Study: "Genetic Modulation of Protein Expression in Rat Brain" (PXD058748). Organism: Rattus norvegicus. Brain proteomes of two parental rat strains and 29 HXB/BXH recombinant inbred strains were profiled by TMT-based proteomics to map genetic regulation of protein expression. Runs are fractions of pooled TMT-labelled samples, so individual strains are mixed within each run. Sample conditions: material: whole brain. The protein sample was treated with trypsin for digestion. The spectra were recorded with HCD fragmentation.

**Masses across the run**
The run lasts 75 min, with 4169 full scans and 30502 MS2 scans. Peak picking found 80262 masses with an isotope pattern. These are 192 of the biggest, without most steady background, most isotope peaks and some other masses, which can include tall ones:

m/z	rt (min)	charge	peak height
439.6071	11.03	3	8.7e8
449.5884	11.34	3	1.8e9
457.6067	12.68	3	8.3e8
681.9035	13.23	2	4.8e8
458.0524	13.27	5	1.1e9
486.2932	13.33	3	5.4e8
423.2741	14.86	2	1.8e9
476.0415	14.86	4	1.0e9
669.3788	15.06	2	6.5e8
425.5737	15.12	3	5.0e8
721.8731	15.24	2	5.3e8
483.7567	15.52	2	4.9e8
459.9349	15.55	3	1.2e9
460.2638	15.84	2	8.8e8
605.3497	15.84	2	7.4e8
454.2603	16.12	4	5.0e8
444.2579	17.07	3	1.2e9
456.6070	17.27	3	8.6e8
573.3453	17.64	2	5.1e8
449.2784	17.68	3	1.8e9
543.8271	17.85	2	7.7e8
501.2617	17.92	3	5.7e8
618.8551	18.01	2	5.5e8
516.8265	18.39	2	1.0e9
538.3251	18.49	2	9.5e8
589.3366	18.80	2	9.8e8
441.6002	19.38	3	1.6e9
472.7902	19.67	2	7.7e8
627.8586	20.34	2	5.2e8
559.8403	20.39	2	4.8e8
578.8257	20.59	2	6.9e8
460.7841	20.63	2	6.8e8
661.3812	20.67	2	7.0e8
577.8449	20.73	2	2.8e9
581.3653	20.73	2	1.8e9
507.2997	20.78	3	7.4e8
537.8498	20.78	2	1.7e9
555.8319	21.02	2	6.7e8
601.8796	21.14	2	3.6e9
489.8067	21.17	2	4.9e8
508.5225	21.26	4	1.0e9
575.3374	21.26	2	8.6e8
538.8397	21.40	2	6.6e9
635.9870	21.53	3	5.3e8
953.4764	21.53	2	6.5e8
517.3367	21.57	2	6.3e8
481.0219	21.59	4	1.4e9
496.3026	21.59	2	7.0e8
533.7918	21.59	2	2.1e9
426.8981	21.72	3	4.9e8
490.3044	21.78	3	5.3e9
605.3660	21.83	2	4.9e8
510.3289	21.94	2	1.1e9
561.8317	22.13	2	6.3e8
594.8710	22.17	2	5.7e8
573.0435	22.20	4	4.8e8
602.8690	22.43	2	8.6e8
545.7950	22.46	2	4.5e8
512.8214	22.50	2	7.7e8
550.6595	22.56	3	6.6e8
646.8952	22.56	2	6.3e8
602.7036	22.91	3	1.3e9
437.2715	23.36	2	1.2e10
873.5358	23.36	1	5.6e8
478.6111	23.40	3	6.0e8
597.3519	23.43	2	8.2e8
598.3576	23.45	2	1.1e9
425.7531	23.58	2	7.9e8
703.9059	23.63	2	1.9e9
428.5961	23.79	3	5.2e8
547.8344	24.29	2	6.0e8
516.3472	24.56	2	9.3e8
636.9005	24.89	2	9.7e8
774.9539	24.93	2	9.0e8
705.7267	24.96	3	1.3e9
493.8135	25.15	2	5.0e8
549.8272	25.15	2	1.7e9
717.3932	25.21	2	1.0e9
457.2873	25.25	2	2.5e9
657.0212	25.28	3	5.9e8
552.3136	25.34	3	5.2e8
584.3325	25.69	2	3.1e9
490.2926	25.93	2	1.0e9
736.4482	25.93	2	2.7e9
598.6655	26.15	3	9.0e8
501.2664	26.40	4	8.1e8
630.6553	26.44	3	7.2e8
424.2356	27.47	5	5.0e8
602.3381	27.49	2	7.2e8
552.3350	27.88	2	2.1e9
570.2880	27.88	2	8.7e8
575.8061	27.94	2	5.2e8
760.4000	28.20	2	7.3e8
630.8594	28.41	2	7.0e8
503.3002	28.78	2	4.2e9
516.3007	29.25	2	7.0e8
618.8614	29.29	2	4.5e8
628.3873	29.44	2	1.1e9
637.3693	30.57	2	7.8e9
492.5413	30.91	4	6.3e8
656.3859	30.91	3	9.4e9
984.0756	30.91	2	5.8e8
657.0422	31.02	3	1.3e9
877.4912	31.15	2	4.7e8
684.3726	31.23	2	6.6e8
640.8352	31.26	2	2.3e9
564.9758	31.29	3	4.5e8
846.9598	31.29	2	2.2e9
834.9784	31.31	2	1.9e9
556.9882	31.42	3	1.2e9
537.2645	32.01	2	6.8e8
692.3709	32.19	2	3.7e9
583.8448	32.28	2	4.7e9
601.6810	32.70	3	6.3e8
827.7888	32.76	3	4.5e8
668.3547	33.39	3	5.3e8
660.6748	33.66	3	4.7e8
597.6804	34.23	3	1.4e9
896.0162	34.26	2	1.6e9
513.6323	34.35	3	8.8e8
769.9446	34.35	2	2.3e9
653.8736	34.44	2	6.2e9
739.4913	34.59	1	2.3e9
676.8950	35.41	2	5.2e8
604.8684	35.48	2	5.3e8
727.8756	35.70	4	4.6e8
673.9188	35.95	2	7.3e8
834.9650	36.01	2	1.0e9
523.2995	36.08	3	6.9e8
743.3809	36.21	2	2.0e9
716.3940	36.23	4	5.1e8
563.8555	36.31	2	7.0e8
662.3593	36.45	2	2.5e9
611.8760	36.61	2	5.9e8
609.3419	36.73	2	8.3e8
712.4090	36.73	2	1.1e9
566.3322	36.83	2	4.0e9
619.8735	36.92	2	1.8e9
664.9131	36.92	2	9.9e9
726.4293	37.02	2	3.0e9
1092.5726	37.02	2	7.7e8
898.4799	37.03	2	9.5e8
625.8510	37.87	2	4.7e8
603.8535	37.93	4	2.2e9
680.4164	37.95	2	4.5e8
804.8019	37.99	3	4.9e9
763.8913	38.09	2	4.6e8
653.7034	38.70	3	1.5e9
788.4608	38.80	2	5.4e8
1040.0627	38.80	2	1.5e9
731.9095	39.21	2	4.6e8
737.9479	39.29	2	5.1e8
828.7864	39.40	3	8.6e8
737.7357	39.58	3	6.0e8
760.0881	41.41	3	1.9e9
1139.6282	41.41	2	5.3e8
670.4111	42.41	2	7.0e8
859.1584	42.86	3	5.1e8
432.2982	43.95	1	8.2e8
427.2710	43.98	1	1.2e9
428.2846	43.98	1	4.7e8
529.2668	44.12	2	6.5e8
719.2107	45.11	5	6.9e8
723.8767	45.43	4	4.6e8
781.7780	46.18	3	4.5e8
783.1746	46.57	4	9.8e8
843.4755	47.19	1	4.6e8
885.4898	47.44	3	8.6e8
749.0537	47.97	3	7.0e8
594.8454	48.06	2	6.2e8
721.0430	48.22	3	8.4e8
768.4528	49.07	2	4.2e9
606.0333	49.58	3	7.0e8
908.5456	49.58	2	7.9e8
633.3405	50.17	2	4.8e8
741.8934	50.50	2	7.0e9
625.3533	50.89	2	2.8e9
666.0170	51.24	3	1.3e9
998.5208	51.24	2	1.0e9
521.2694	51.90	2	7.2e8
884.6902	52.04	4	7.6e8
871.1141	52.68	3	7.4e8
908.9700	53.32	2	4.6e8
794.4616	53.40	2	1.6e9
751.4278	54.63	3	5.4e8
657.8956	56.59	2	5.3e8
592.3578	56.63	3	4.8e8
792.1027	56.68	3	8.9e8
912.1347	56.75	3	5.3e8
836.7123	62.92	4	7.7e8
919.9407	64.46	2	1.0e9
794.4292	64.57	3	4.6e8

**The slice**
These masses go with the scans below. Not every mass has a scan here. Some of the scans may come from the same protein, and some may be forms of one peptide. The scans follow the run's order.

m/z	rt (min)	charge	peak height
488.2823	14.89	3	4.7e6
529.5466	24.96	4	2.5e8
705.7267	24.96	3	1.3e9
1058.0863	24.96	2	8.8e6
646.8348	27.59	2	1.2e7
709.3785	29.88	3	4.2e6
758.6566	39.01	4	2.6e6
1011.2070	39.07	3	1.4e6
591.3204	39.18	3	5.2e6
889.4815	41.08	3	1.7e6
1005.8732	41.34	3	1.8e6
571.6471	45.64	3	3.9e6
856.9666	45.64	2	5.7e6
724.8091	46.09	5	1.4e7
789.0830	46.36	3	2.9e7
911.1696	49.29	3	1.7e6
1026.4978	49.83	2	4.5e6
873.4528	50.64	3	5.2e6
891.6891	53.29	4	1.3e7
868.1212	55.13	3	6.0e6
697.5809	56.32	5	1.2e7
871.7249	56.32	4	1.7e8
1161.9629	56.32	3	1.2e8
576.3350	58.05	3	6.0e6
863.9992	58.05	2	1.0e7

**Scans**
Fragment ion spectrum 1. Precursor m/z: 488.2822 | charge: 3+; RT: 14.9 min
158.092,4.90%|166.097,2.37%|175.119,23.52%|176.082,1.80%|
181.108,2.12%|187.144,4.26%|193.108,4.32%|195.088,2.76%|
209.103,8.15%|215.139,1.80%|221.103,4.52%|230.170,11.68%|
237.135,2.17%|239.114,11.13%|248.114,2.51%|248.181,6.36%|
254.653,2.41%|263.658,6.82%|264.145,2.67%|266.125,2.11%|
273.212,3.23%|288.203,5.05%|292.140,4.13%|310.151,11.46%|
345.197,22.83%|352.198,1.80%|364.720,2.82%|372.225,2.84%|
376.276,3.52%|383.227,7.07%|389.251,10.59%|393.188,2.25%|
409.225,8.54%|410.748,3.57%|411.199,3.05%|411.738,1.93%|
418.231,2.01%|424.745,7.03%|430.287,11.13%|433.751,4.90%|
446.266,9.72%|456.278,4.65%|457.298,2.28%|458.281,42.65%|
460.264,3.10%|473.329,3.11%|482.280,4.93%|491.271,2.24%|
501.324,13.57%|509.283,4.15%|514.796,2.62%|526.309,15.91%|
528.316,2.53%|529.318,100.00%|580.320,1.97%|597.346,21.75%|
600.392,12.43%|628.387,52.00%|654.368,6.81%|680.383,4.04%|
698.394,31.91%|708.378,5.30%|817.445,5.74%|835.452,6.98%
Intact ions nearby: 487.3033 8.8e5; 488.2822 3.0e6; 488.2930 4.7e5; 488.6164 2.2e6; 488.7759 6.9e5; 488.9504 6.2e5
Ion assignments: y1-17 = 158.092; y1 = 175.119; AH-28 internal = 181.108; TL-28 internal = 187.144; AH internal = 209.103; TL internal = 215.139; HT-18 internal = 221.103; whole tag = 230.170; VH internal = 237.135; HT internal = 239.114; y4-18^2 = 254.653; y4^2 = 263.658; y2 = 288.203; HTA-18 internal = 292.140; HTA internal = 310.151; b1 = 345.197; HTL internal = 352.198; y3-17 = 372.225; b5^2 = 383.227; y3 = 389.251; y7-18^2 = 409.225; TAHT internal = 411.199; y7^2 = 418.231; b6-18^2 = 424.745; a2 = 430.287; b6^2 = 433.751; b2 = 458.281; b7-18^2 = 460.264; parent-18^3 = 482.280; a3 = 501.324; y4-17 = 509.283; y4 = 526.309; b3 = 529.318; y5-17 = 580.320; y5 = 597.346; a4 = 600.392; b4 = 628.387; y6-18 = 680.383; y6 = 698.394; y7-18 = 817.445; y7 = 835.452
ID: [TMT6plex]-DLAVHTAHTLR
Certainty: 99%

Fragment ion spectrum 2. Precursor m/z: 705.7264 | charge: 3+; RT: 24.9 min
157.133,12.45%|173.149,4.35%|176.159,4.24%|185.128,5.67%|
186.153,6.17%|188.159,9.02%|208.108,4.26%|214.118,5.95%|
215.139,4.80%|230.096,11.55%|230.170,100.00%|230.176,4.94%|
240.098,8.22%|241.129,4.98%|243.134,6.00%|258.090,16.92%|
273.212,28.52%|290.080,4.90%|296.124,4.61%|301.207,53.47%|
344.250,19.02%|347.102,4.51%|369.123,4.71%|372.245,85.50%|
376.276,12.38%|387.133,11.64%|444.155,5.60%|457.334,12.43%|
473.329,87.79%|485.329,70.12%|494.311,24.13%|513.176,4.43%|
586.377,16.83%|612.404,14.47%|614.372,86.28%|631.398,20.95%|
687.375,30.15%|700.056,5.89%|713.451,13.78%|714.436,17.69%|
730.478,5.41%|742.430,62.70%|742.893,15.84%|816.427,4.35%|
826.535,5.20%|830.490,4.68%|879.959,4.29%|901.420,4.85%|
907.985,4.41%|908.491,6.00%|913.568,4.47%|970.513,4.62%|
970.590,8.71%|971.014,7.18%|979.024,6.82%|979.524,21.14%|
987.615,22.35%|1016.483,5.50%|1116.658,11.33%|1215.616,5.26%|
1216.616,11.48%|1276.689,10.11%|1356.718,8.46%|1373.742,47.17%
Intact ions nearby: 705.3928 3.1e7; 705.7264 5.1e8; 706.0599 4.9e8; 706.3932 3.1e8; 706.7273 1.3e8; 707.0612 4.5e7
Ion assignments: AL-28 internal = 157.133; AL internal = 185.128; LT internal = 215.139; PC[Carbamidomethyl]-28 internal = 230.096; whole tag = 230.170; LE internal = 243.134; PC[Carbamidomethyl] internal = 258.090; a1 = 273.212; C[Carbamidomethyl]E internal = 290.080; b1 = 301.207; a2 = 344.250; C[Carbamidomethyl]EG internal = 347.102; PC[Carbamidomethyl]E-18 internal = 369.123; b2 = 372.245; y1 = 376.276; PC[Carbamidomethyl]E internal = 387.133; PC[Carbamidomethyl]EG internal = 444.155; a3 = 457.334; y2 = 473.329; b3 = 485.329; y7^2 = 494.311; a4 = 586.377; y3-17 = 612.404; b4 = 614.372; y10^2 = 687.375; parent-17^3 = 700.056; y4-17 = 713.451; a5 = 714.436; y4 = 730.478; b5 = 742.430; y11-17^2 = 742.893; y5-17 = 826.535; y14^2 = 907.985; y14^2 13C = 908.491; y6-17 = 913.568; y7-17 = 970.590; y7 = 987.615; y8 = 1116.658; y9 = 1276.689; y10-17 = 1356.718; y10 = 1373.742
ID: [TMT6plex]-AALEQPC[Carbamidomethyl]EGSLTRPK[TMT6plex]
Certainty: 99%

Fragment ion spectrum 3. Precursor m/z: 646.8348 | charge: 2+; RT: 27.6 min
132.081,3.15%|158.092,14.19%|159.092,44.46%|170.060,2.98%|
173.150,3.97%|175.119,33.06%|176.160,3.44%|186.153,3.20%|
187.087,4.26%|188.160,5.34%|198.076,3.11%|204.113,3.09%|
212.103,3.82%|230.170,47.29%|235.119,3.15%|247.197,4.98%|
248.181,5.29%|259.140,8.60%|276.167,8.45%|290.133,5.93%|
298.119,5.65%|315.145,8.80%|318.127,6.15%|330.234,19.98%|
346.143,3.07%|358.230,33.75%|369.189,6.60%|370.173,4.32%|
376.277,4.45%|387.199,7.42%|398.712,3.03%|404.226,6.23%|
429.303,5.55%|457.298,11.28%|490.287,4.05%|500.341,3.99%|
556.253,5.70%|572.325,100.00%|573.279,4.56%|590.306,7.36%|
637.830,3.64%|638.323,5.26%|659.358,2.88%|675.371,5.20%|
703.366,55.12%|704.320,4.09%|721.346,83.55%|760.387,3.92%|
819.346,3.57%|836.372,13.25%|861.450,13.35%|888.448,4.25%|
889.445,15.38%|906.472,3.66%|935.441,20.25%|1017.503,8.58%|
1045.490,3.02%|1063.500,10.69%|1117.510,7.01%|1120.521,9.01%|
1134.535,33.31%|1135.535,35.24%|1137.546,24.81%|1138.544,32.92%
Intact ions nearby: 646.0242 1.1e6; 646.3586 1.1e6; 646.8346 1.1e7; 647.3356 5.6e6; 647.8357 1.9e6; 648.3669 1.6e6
Ion assignments: y1-17 = 158.092; Imm-W = 159.092; y1 = 175.119; whole tag = 230.170; y2-17 = 259.140; y2 = 276.167; MW-28 internal = 290.133; WQ internal = 315.145; MW internal = 318.127; a1 = 330.234; VDM internal = 346.143; b1 = 358.230; y3-17 = 387.199; y3 = 404.226; a2 = 429.303; b2 = 457.298; b3 = 572.325; y4-17 = 573.279; y4 = 590.306; parent-18^2 = 637.830; parent-17^2 = 638.323; a4 = 675.371; b4 = 703.366; y5-17 = 704.320; y5 = 721.346; y6-17 = 819.346; y6 = 836.372; a5 = 861.450; b5 = 889.445; y7 = 935.441; b6 = 1017.503
ID: [TMT6plex]-QVDMWQTR
Certainty: 99%

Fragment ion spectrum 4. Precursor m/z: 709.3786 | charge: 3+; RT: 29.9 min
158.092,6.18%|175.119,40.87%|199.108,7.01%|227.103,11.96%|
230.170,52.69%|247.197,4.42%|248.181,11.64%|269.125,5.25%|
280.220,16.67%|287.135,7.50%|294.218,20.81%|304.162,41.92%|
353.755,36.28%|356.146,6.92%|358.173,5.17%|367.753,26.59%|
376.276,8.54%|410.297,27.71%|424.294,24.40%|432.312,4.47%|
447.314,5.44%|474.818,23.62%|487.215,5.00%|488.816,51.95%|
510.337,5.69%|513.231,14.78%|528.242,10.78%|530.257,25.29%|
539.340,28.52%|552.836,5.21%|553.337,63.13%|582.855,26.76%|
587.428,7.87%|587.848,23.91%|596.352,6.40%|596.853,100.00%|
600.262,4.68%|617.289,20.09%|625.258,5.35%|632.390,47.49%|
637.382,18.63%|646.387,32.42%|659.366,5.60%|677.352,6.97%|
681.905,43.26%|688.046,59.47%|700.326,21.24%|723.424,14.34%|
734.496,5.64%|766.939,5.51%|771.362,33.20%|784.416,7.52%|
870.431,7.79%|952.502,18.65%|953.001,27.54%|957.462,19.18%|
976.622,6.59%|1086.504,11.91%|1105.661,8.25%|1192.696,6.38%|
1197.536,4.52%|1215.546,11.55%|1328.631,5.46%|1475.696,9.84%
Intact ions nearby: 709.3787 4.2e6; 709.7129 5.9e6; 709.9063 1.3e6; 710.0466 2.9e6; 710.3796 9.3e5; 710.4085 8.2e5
Ion assignments: y1-17 = 158.092; y1 = 175.119; PE-28 internal = 199.108; PE internal = 227.103; whole tag = 230.170; y2-17 = 287.135; b1^2 = 294.218; y2 = 304.162; PEE internal = 356.146; b2^2 = 367.753; b3^2 = 424.294; b4^2 = 488.816; y4-17 = 513.231; y4 = 530.257; b5^2 = 553.337; b1 = 587.428; b6-18^2 = 587.848; b6^2 = 596.853; y5-17 = 600.262; y5 = 617.289; b7-18^2 = 637.382; b7^2 = 646.387; b8^2 = 681.905; parent-64^3 = 688.046; y6-64 = 700.326; b2 = 734.496; y7-64 = 771.362; y8-64 = 870.431; y9-64 = 957.462; b4 = 976.622; y10-64 = 1086.504; b5 = 1105.661; b6 = 1192.696; y11-64 = 1215.546; y12-64 = 1328.631; y13-64 = 1475.696
ID: [TMT6plex]-K[TMT6plex]FLEESVAM[Oxidation]SPEER
Certainty: 99%

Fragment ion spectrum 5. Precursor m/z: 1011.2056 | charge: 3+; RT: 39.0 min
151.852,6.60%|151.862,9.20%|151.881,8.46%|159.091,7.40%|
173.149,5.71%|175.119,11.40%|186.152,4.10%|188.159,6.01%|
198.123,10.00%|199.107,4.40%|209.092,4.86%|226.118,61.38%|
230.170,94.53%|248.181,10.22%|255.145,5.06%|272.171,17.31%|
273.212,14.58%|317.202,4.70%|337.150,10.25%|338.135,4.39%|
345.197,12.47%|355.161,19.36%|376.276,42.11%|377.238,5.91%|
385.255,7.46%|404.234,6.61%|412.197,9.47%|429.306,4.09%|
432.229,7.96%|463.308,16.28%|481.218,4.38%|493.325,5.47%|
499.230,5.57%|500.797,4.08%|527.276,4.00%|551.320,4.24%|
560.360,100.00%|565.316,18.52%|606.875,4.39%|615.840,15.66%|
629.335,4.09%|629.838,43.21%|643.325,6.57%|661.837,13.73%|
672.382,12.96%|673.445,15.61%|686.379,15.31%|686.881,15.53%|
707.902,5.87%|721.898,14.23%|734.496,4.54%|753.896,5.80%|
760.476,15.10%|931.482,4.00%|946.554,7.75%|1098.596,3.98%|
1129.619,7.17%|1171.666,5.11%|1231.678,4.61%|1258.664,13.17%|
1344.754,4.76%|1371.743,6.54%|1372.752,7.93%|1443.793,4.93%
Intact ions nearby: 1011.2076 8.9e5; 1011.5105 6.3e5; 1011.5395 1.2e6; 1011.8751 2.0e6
Ion assignments: Imm-W = 159.091; whole tag = 230.170; y3-17^2 = 272.171; a1 = 317.202; PQE-18 internal = 337.150; b1 = 345.197; PQE internal = 355.161; y1 = 376.276; a2 = 404.234; PQW internal = 412.197; b2 = 432.229; y2 = 463.308; PQWS internal = 499.230; y3 = 560.360; b4-64 = 643.325; b7^2 = 661.837; y4 = 673.445; b9^2 = 753.896; y5 = 760.476; y6 = 946.554; b6-64 = 1129.619; y8 = 1171.666; b7-64 = 1258.664; b8-64 = 1371.743; b8-64 13C = 1372.752
ID: [TMT6plex]-DSM[Oxidation]QK[TMT6plex]EELAPQEPQWSLPSK[TMT6plex]
Certainty: 99%

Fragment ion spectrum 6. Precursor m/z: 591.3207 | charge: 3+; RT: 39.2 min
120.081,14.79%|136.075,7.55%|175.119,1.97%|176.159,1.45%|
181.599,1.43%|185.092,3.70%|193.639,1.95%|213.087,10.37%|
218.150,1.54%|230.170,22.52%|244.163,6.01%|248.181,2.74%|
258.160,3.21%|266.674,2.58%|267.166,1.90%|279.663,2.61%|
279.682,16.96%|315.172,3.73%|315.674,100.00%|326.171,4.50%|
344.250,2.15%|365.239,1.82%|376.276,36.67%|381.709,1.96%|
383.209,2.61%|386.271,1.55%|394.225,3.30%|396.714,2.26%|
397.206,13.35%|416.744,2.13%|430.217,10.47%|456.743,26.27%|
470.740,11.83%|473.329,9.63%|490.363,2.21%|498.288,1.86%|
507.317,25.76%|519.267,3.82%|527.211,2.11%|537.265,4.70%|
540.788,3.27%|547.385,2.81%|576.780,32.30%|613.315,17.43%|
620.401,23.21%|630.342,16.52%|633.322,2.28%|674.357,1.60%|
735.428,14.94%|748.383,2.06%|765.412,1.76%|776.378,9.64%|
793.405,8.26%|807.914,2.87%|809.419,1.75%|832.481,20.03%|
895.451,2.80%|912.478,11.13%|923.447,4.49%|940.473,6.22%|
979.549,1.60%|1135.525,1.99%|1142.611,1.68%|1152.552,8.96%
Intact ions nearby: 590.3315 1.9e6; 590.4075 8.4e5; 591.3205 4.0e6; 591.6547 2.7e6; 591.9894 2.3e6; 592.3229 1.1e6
Ion assignments: Imm-F = 120.081; Imm-Y = 136.075; PD-28 internal = 185.092; b1^2 = 193.639; PD internal = 213.087; whole tag = 230.170; b2^2 = 258.160; b3^2 = 315.674; PDL internal = 326.171; y1 = 376.276; b1 = 386.271; b4^2 = 397.206; y5^2 = 416.744; b5^2 = 470.740; b2-17 = 498.288; y2 = 507.317; b6^2 = 519.267; b7^2 = 576.780; b3-17 = 613.315; y3 = 620.401; b3 = 630.342; b8^2 = 633.322; y4 = 735.428; a4 = 765.412; b4-17 = 776.378; b4 = 793.405; y5 = 832.481; a5 = 912.478; b5-17 = 923.447; b5 = 940.473; y6 = 979.549; b7-17 = 1135.525; y7 = 1142.611; b7 = 1152.552
ID: [TMT6plex]-REDYFPDLMK[TMT6plex]
Certainty: 99%

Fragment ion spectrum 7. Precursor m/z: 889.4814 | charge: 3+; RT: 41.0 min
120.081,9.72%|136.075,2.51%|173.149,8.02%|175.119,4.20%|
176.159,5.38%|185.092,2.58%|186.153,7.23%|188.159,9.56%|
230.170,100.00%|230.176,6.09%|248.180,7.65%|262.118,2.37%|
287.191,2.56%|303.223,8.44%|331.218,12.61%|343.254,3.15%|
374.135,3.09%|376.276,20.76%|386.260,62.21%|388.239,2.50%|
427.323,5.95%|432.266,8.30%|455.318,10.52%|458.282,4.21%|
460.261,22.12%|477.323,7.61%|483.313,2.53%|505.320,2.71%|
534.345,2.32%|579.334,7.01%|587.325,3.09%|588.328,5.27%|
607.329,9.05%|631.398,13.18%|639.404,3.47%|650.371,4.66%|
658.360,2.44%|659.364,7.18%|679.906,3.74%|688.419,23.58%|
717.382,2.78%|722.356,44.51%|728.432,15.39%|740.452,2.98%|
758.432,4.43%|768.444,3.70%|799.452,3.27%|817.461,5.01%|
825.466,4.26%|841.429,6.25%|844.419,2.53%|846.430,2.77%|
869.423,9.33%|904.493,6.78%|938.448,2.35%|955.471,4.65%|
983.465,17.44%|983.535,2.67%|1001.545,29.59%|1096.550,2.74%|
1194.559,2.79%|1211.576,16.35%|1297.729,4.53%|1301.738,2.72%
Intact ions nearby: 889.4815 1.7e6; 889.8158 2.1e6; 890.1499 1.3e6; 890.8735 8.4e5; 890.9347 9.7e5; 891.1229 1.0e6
Ion assignments: Imm-F = 120.081; PS internal = 185.092; whole tag = 230.170; FN internal = 262.118; a1 = 303.223; b1 = 331.218; y1 = 376.276; PK[TMT6plex]-28 internal = 427.323; a2 = 432.266; PK[TMT6plex] internal = 455.318; b2 = 460.261; y2 = 477.323; y3 = 534.345; a3 = 579.334; b3 = 607.329; y4 = 631.398; PK[TMT6plex]PS internal = 639.404; y9^2 = 679.906; y5 = 688.419; b4 = 722.356; y10^2 = 728.432; PK[TMT6plex]PSE internal = 768.444; y6-18 = 799.452; y6 = 817.461; PK[TMT6plex]PSEG internal = 825.466; a5 = 841.429; b5 = 869.423; y7 = 904.493; a6 = 955.471; b6 = 983.465; y8-18 = 983.535; y8 = 1001.545; b7 = 1096.550; b8-17 = 1194.559; b8 = 1211.576
ID: [TMT6plex]-TEFDFNIDPK[TMT6plex]PSEGPGTK[TMT6plex]
Certainty: 99%

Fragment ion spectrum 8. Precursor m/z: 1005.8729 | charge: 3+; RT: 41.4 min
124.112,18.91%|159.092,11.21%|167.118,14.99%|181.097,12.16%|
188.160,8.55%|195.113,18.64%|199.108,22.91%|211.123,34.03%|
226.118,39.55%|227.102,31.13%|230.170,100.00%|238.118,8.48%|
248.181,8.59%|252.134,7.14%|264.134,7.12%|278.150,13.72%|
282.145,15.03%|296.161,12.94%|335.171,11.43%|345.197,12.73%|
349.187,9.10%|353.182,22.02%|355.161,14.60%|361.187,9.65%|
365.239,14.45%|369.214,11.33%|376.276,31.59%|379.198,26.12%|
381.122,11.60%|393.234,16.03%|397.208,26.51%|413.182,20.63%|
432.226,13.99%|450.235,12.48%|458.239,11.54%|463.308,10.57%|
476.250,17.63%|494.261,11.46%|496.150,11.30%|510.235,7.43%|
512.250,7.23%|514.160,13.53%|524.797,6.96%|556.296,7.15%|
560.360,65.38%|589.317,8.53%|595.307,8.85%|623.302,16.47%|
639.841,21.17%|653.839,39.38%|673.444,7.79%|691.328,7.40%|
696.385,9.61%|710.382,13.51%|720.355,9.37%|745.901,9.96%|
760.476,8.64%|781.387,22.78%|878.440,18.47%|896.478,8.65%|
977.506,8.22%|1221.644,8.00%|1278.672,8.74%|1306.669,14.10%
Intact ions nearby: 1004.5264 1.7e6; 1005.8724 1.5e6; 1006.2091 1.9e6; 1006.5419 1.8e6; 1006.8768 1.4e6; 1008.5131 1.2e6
Compared with scan 5, this peptide measures about 16.00 Da lighter. Shared peaks include scan 5's b1, b2, y1, y2, y3, y4 and y5. Shifted by that mass, divided by the ion's charge: scan 5's b7^2 to 653.839, b9^2 to 745.901.
Ion assignments: Imm-W = 159.092; whole tag = 230.170; b1 = 345.197; PQE internal = 355.161; y1 = 376.276; b2 = 432.226; y2 = 463.308; b5^2 = 524.797; y3 = 560.360; b6^2 = 589.317; b7^2 = 653.839; y4 = 673.444; b4 = 691.328; b8^2 = 710.382; b9^2 = 745.901; y5 = 760.476; a7 = 1278.672; b7 = 1306.669
ID: [TMT6plex]-DSMQK[TMT6plex]EELAPQEPQWSLPSK[TMT6plex]
Certainty: 99%

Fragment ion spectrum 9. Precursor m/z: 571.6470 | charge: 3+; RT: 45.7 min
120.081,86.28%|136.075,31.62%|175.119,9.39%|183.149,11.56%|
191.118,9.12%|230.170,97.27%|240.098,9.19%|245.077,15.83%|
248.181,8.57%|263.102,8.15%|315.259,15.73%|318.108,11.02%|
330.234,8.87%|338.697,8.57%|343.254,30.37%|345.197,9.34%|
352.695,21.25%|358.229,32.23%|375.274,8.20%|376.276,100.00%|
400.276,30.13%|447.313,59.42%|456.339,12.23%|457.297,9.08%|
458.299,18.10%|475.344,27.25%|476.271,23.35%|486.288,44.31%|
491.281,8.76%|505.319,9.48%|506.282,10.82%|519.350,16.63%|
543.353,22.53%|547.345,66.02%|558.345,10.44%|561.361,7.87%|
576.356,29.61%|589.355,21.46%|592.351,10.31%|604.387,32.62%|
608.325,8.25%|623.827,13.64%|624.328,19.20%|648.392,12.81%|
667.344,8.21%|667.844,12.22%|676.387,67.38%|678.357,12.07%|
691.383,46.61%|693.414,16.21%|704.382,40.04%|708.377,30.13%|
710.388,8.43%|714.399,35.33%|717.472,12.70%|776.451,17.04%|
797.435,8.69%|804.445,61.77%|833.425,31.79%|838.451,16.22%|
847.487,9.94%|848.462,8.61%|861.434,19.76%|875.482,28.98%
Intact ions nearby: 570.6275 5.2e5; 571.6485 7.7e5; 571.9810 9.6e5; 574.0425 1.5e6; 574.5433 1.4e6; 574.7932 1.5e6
Ion assignments: Imm-F = 120.081; whole tag = 230.170; DE internal = 245.077; FD internal = 263.102; a1 = 315.259; b1 = 343.254; y1 = 376.276; b2 = 400.276; y2 = 447.313; a3 = 519.350; b3 = 547.345; y3-18 = 558.345; y3 = 576.356; a4 = 648.392; b4 = 676.387; y4 = 691.383; a5 = 776.451; b5 = 804.445; y5 = 838.451; a6 = 847.487; b6 = 875.482
ID: [TMT6plex]-LGFEQAFDEAK[TMT6plex]
Certainty: 99%

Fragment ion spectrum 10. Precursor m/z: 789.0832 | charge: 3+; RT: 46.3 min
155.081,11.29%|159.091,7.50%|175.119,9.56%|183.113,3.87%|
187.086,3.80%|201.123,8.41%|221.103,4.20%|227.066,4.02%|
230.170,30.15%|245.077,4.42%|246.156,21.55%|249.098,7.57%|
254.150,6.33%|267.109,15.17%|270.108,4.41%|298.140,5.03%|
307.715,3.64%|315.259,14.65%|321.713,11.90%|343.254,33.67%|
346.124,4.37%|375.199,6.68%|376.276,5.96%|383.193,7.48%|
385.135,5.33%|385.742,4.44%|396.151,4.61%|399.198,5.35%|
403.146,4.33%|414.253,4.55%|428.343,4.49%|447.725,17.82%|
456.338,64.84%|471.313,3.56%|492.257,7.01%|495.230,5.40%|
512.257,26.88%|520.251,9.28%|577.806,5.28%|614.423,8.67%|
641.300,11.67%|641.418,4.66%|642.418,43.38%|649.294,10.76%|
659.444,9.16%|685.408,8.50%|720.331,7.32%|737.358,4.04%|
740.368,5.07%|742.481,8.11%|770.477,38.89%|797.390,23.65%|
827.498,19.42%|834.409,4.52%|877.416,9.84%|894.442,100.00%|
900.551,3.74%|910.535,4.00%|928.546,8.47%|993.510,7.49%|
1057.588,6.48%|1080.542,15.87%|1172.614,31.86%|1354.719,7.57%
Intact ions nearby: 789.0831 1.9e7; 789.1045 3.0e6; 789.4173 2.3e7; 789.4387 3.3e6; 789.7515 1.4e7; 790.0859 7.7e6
Ion assignments: PG internal = 155.081; Imm-W = 159.091; y1 = 175.119; LS-18 internal = 183.113; LS internal = 201.123; ED-18 internal = 227.066; whole tag = 230.170; ED internal = 245.077; y2 = 246.156; EH-18 internal = 249.098; VPG internal = 254.150; EH internal = 267.109; a1 = 315.259; b1 = 343.254; TED internal = 346.124; y3 = 375.199; PGVE internal = 383.193; EHE internal = 396.151; y7^2 = 399.198; GTED internal = 403.146; a2 = 428.343; y8^2 = 447.725; b2 = 456.338; y4-17 = 495.230; y4 = 512.257; PGVEH internal = 520.251; a3 = 614.423; y5 = 641.300; b3 = 642.418; PGVEHE internal = 649.294; y6 = 740.368; a4 = 742.481; b4 = 770.477; y7 = 797.390; b5 = 827.498; y8-17 = 877.416; y8 = 894.442; a6 = 900.551; b6-18 = 910.535; b6 = 928.546; y9 = 993.510; b7 = 1057.588; y10 = 1080.542; b8 = 1172.614; b10-18 = 1354.719
ID: [TMT6plex]-ILWQGTEDLSVPGVEHEAR
Certainty: 99%

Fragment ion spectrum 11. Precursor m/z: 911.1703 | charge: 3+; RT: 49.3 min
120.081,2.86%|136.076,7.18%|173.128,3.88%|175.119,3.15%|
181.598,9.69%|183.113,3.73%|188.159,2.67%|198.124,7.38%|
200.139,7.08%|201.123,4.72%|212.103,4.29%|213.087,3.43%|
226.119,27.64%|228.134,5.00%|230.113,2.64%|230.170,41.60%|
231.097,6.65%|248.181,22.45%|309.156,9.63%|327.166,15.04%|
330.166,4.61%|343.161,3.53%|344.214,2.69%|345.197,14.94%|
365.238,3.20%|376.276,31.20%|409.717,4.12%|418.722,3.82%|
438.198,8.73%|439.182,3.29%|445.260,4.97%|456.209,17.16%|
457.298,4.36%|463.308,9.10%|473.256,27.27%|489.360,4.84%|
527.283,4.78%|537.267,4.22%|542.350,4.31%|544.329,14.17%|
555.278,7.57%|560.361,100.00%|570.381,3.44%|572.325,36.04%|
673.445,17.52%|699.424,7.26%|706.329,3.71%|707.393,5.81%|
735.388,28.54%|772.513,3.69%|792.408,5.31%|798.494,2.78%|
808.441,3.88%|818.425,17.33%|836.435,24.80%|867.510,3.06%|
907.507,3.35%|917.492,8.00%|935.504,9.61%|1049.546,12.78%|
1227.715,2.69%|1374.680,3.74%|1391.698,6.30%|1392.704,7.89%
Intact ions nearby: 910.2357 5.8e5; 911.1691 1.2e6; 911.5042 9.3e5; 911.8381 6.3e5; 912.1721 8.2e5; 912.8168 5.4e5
Ion assignments: Imm-Y = 136.076; TV-28 internal = 173.128; TV-18 internal = 183.113; PQ-28 internal = 198.124; QV-28 internal = 200.139; TV internal = 201.123; QT-18 internal = 212.103; TE-18 internal = 213.087; PQ internal = 226.119; QV internal = 228.134; QT internal = 230.113; whole tag = 230.170; TE internal = 231.097; PQT-18 internal = 309.156; PQT internal = 327.166; TEV internal = 330.166; LND internal = 343.161; b1 = 345.197; y1 = 376.276; a2 = 445.260; PQTE internal = 456.209; y2 = 463.308; b2 = 473.256; y3-18 = 542.350; a3 = 544.329; PQTEV internal = 555.278; y3 = 560.361; b3 = 572.325; y4 = 673.445; a4 = 707.393; b4 = 735.388; y5 = 772.513; a5 = 808.441; b5-18 = 818.425; b5 = 836.435; a6 = 907.507; b6-18 = 917.492; b6 = 935.504; b7 = 1049.546; y9 = 1227.715; b10-17 = 1374.680; b10 = 1391.698; b10 13C = 1392.704
ID: [TMT6plex]-DQVYTVNLNDIPQTEVIPSK[TMT6plex]
Certainty: 99%

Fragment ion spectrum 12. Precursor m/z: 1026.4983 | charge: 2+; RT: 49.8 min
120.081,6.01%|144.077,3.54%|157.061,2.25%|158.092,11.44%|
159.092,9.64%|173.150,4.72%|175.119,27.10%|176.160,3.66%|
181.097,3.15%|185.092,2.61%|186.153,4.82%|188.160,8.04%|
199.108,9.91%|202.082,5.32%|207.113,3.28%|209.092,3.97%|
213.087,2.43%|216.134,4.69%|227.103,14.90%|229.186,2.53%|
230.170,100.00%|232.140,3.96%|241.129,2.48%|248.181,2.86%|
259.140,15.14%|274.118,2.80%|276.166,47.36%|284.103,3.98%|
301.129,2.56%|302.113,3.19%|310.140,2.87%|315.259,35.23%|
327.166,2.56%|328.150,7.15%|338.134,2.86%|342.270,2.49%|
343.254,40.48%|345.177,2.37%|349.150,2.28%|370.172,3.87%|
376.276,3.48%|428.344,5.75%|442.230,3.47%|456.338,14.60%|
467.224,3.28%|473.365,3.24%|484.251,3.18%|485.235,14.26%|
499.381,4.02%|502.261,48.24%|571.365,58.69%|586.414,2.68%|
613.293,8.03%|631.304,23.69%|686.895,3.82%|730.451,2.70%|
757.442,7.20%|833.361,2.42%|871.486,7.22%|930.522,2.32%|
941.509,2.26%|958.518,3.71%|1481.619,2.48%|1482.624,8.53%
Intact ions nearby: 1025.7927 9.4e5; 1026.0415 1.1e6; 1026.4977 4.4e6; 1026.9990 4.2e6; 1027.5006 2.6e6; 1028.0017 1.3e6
Ion assignments: Imm-F = 120.081; y1-17 = 158.092; Imm-W = 159.092; y1 = 175.119; EP-28 internal = 199.108; NS internal = 202.082; EP-18 internal = 209.092; EP internal = 227.103; whole tag = 230.170; y2-17 = 259.140; DW-28 internal = 274.118; y2 = 276.166; WN internal = 301.129; DW internal = 302.113; PET-18 internal = 310.140; a1 = 315.259; PET internal = 328.150; b1 = 343.254; NSF internal = 349.150; a2 = 428.344; b2 = 456.338; y4-18 = 484.251; y4-17 = 485.235; y4 = 502.261; b3 = 571.365; y5-18 = 613.293; y5 = 631.304; b4 = 757.442; y7 = 833.361; b5 = 871.486; a6 = 930.522; b6 = 958.518; y12 = 1481.619
ID: [TMT6plex]-LLDWNSFNSDEPETR
Certainty: 99%

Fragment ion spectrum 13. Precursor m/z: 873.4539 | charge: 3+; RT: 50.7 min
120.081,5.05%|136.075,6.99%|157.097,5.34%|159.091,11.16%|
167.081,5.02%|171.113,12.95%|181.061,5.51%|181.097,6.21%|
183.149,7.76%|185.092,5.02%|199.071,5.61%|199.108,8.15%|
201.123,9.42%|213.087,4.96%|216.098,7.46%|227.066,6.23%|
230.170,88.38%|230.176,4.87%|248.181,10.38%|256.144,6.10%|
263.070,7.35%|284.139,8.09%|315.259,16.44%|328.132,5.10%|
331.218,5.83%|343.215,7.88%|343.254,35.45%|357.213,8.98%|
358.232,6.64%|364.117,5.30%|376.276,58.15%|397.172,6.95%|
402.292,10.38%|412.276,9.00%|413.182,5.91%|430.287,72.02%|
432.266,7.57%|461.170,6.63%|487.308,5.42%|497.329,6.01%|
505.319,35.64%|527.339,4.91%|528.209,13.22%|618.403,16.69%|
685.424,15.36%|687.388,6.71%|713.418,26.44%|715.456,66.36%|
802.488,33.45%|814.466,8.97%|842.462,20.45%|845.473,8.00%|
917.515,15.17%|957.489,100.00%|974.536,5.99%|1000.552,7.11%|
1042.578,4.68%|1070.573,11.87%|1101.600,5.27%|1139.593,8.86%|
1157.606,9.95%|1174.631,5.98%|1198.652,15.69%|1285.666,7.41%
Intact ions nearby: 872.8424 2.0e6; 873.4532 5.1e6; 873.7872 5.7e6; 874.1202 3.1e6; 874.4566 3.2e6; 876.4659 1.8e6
Ion assignments: SP-28 internal = 157.097; Imm-W = 159.091; SP-18 internal = 167.081; PT-28 internal = 171.113; PT-18 internal = 181.097; SP internal = 185.092; PT internal = 199.108; LS internal = 201.123; SQ internal = 216.098; whole tag = 230.170; PW-28 internal = 256.144; M[Oxidation]D internal = 263.070; PW internal = 284.139; a1 = 315.259; b1 = 343.254; y4^2 = 358.232; TM[Oxidation]D internal = 364.117; y1 = 376.276; a2 = 402.292; b2-18 = 412.276; PWE internal = 413.182; b2 = 430.287; PTM[Oxidation]D internal = 461.170; y2-18 = 487.308; y2 = 505.319; b3 = 527.339; PWED internal = 528.209; y3 = 618.403; a4 = 685.424; b4 = 713.418; y4 = 715.456; y5 = 802.488; a5 = 814.466; b5 = 842.462; y6 = 917.515; b6 = 957.489; y7-64 = 1000.552; a7 = 1042.578; b7 = 1070.573; y8-64 = 1101.600; b8-18 = 1139.593; b8 = 1157.606; y9-64 = 1198.652; b9 = 1285.666
ID: [TMT6plex]-LSPWEDLSQAPTM[Oxidation]DSPLEK[TMT6plex]
Certainty: 99%

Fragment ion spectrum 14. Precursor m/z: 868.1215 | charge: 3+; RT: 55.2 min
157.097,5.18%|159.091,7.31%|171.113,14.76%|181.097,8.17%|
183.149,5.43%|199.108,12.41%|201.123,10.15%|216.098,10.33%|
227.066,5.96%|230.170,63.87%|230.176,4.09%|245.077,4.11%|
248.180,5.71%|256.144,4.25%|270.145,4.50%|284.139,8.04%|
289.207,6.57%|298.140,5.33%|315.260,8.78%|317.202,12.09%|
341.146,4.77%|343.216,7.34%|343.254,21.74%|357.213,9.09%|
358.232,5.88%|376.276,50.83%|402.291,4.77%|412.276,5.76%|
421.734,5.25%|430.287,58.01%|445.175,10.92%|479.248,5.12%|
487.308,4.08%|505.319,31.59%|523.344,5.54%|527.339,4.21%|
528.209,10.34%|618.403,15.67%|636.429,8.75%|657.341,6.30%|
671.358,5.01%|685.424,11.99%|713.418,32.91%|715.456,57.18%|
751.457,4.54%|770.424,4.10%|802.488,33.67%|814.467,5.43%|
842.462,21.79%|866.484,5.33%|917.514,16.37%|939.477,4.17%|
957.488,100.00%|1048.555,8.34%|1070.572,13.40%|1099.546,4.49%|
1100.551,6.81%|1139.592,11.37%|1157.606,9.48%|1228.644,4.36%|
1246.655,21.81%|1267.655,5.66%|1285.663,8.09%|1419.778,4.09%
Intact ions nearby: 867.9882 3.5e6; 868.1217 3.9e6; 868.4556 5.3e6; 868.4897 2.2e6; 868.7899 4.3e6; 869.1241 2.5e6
Against scan 13, the neutral mass is about 16.00 Da lighter. Shared peaks include that scan's b9, y1, y2, y3, y4, y4^2, y5 and y6.
Ion assignments: Imm-W = 159.091; PT-28 internal = 171.113; PT-18 internal = 181.097; PT internal = 199.108; LS internal = 201.123; SQ internal = 216.098; ED-18 internal = 227.066; whole tag = 230.170; ED internal = 245.077; PW-28 internal = 256.144; APT internal = 270.145; PW internal = 284.139; a1 = 315.260; b1 = 343.254; y4^2 = 358.232; y1 = 376.276; a2 = 402.291; b2-18 = 412.276; b2 = 430.287; PTMD internal = 445.175; y2-18 = 487.308; y2 = 505.319; b3 = 527.339; PWED internal = 528.209; y3 = 618.403; a4 = 685.424; b4 = 713.418; y4 = 715.456; y5 = 802.488; a5 = 814.467; b5 = 842.462; y6 = 917.514; b6-18 = 939.477; b6 = 957.488; y7 = 1048.555; b7 = 1070.572; b8-18 = 1139.592; b8 = 1157.606; y9-18 = 1228.644; y9 = 1246.655; b9-18 = 1267.655; b9 = 1285.663
ID: [TMT6plex]-LSPWEDLSQAPTMDSPLEK[TMT6plex]
Certainty: 99%

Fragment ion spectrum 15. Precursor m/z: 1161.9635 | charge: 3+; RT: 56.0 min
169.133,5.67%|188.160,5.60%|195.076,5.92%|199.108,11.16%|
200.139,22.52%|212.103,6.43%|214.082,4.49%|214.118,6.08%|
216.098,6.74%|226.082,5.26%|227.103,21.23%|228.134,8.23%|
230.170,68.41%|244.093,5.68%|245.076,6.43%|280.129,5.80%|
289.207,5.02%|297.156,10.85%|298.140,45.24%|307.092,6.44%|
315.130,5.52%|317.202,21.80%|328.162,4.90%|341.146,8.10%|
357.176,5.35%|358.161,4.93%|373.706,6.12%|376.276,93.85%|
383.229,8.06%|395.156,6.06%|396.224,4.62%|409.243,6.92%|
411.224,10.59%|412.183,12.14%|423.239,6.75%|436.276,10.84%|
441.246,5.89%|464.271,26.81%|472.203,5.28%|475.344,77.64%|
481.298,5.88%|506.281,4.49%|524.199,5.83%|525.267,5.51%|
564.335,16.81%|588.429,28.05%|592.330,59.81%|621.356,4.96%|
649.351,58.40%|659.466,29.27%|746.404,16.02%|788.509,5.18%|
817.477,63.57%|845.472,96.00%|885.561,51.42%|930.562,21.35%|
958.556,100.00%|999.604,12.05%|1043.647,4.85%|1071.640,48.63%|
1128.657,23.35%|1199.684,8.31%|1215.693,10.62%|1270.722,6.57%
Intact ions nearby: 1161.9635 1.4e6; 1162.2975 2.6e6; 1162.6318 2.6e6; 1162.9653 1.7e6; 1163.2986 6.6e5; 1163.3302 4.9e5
Ion assignments: PE-28 internal = 199.108; NI-28 internal = 200.139; NP internal = 212.103; VN internal = 214.118; SQ internal = 216.098; EN-18 internal = 226.082; PE internal = 227.103; NI internal = 228.134; whole tag = 230.170; EN internal = 244.093; ED internal = 245.076; PEA-18 internal = 280.129; a1 = 289.207; PEA internal = 298.140; AEN internal = 315.130; b1 = 317.202; GGVN internal = 328.162; ENP internal = 341.146; NIE internal = 357.176; IED internal = 358.161; y1 = 376.276; PEAI internal = 411.224; AENP internal = 412.183; a2 = 436.276; b2 = 464.271; NIED internal = 472.203; y2 = 475.344; a3 = 564.335; y3 = 588.429; b3 = 592.330; a4 = 621.356; b4 = 649.351; y4 = 659.466; b5 = 746.404; y5 = 788.509; a6 = 817.477; b6 = 845.472; y6 = 885.561; a7 = 930.562; b7 = 958.556; y7 = 999.604; a8 = 1043.647; b8 = 1071.640; b9 = 1128.657; y9 = 1199.684; b10 = 1215.693; y10 = 1270.722
ID: [TMT6plex]-SFQGPVLIGSSQGGVNIEDVAAENPEAIVK[TMT6plex]
Certainty: 99%

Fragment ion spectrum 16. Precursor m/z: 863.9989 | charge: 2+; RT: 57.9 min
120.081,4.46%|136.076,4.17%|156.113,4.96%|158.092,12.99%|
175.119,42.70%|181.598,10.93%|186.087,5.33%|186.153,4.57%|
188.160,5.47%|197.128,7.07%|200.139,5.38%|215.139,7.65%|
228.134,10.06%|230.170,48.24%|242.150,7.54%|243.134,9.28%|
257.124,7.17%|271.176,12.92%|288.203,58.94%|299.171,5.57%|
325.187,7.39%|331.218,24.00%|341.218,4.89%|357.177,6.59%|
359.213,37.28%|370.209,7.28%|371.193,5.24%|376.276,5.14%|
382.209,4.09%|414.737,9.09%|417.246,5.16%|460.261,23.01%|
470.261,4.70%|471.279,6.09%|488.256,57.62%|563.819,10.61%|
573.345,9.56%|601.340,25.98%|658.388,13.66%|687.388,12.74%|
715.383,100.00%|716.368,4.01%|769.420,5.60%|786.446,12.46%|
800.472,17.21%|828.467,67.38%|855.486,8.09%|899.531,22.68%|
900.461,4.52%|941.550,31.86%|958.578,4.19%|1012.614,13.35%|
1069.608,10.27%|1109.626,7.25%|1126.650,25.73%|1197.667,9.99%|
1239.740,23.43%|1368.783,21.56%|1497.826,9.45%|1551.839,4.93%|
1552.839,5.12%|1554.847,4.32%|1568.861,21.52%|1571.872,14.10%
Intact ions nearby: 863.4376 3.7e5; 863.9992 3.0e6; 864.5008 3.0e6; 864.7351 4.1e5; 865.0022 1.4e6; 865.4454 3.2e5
Ion assignments: y1-17 = 158.092; y1 = 175.119; QG internal = 186.087; LN-28 internal = 200.139; EL-28 internal = 215.139; LN internal = 228.134; whole tag = 230.170; IQ internal = 242.150; EL internal = 243.134; QGA internal = 257.124; y2-17 = 271.176; y2 = 288.203; IQG internal = 299.171; a1 = 331.218; LNI internal = 341.218; ELN internal = 357.177; b1 = 359.213; IQGA internal = 370.209; GALE internal = 371.193; y3 = 417.246; a2 = 460.261; ELNI internal = 470.261; b2 = 488.256; a3 = 573.345; b3 = 601.340; y6 = 658.388; a4 = 687.388; b4 = 715.383; y7-17 = 769.420; y7 = 786.446; a5 = 800.472; b5 = 828.467; parent-17^2 = 855.486; y8 = 899.531; b6 = 941.550; y9 = 1012.614; b7 = 1069.608; b9 = 1197.667; y11 = 1239.740; y12 = 1368.783
ID: [TMT6plex]-EELNIIQGALELR
Certainty: 99%

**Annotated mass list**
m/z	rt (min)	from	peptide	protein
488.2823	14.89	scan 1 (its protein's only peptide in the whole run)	[TMT6plex]-DLAVHTAHTLR	Aarsd1 (rests on one peptide)
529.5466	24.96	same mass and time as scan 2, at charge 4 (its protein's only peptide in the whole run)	[TMT6plex]-AALEQPC[Carbamidomethyl]EGSLTRPK[TMT6plex]	Cplx2 (rests on one peptide)
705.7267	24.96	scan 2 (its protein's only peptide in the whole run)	[TMT6plex]-AALEQPC[Carbamidomethyl]EGSLTRPK[TMT6plex]	Cplx2 (rests on one peptide)
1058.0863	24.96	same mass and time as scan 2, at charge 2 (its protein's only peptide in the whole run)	[TMT6plex]-AALEQPC[Carbamidomethyl]EGSLTRPK[TMT6plex]	Cplx2 (rests on one peptide)
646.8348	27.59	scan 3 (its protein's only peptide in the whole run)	[TMT6plex]-QVDMWQTR	Tmem65 (rests on one peptide)
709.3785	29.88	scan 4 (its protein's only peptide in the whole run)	[TMT6plex]-K[TMT6plex]FLEESVAM[Oxidation]SPEER	Uchl3 (rests on one peptide)
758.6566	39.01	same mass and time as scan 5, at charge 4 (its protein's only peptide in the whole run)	[TMT6plex]-DSM[Oxidation]QK[TMT6plex]EELAPQEPQWSLPSK[TMT6plex]	Map7d1 (rests on one peptide)
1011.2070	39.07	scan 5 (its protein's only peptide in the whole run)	[TMT6plex]-DSM[Oxidation]QK[TMT6plex]EELAPQEPQWSLPSK[TMT6plex]	Map7d1 (rests on one peptide)
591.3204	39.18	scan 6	[TMT6plex]-REDYFPDLMK[TMT6plex]	Setd3
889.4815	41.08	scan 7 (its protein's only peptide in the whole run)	[TMT6plex]-TEFDFNIDPK[TMT6plex]PSEGPGTK[TMT6plex]	Cdkl5 (rests on one peptide)
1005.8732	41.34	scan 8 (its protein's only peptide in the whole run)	[TMT6plex]-DSMQK[TMT6plex]EELAPQEPQWSLPSK[TMT6plex]	Map7d1 (rests on one peptide)
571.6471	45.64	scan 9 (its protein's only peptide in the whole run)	[TMT6plex]-LGFEQAFDEAK[TMT6plex]	Arhgef17 (rests on one peptide)
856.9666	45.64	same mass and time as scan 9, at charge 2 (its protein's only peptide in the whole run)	[TMT6plex]-LGFEQAFDEAK[TMT6plex]	Arhgef17 (rests on one peptide)
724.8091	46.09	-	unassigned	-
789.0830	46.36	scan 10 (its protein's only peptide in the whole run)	[TMT6plex]-ILWQGTEDLSVPGVEHEAR	Pde6d (rests on one peptide)
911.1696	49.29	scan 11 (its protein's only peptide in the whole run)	[TMT6plex]-DQVYTVNLNDIPQTEVIPSK[TMT6plex]	Sema6d (rests on one peptide)
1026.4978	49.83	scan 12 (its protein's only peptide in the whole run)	[TMT6plex]-LLDWNSFNSDEPETR	C2cd5 (rests on one peptide)
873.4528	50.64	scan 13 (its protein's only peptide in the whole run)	[TMT6plex]-LSPWEDLSQAPTM[Oxidation]DSPLEK[TMT6plex]	Plppr2 (rests on one peptide)
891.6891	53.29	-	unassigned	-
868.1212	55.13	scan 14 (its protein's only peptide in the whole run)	[TMT6plex]-LSPWEDLSQAPTMDSPLEK[TMT6plex]	Plppr2 (rests on one peptide)
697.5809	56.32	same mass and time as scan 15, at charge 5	[TMT6plex]-SFQGPVLIGSSQGGVNIEDVAAENPEAIVK[TMT6plex]	Sucla2
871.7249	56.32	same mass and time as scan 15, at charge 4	[TMT6plex]-SFQGPVLIGSSQGGVNIEDVAAENPEAIVK[TMT6plex]	Sucla2
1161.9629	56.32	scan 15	[TMT6plex]-SFQGPVLIGSSQGGVNIEDVAAENPEAIVK[TMT6plex]	Sucla2
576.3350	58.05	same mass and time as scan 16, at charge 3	[TMT6plex]-EELNIIQGALELR	Cnnm2
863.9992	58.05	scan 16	[TMT6plex]-EELNIIQGALELR	Cnnm2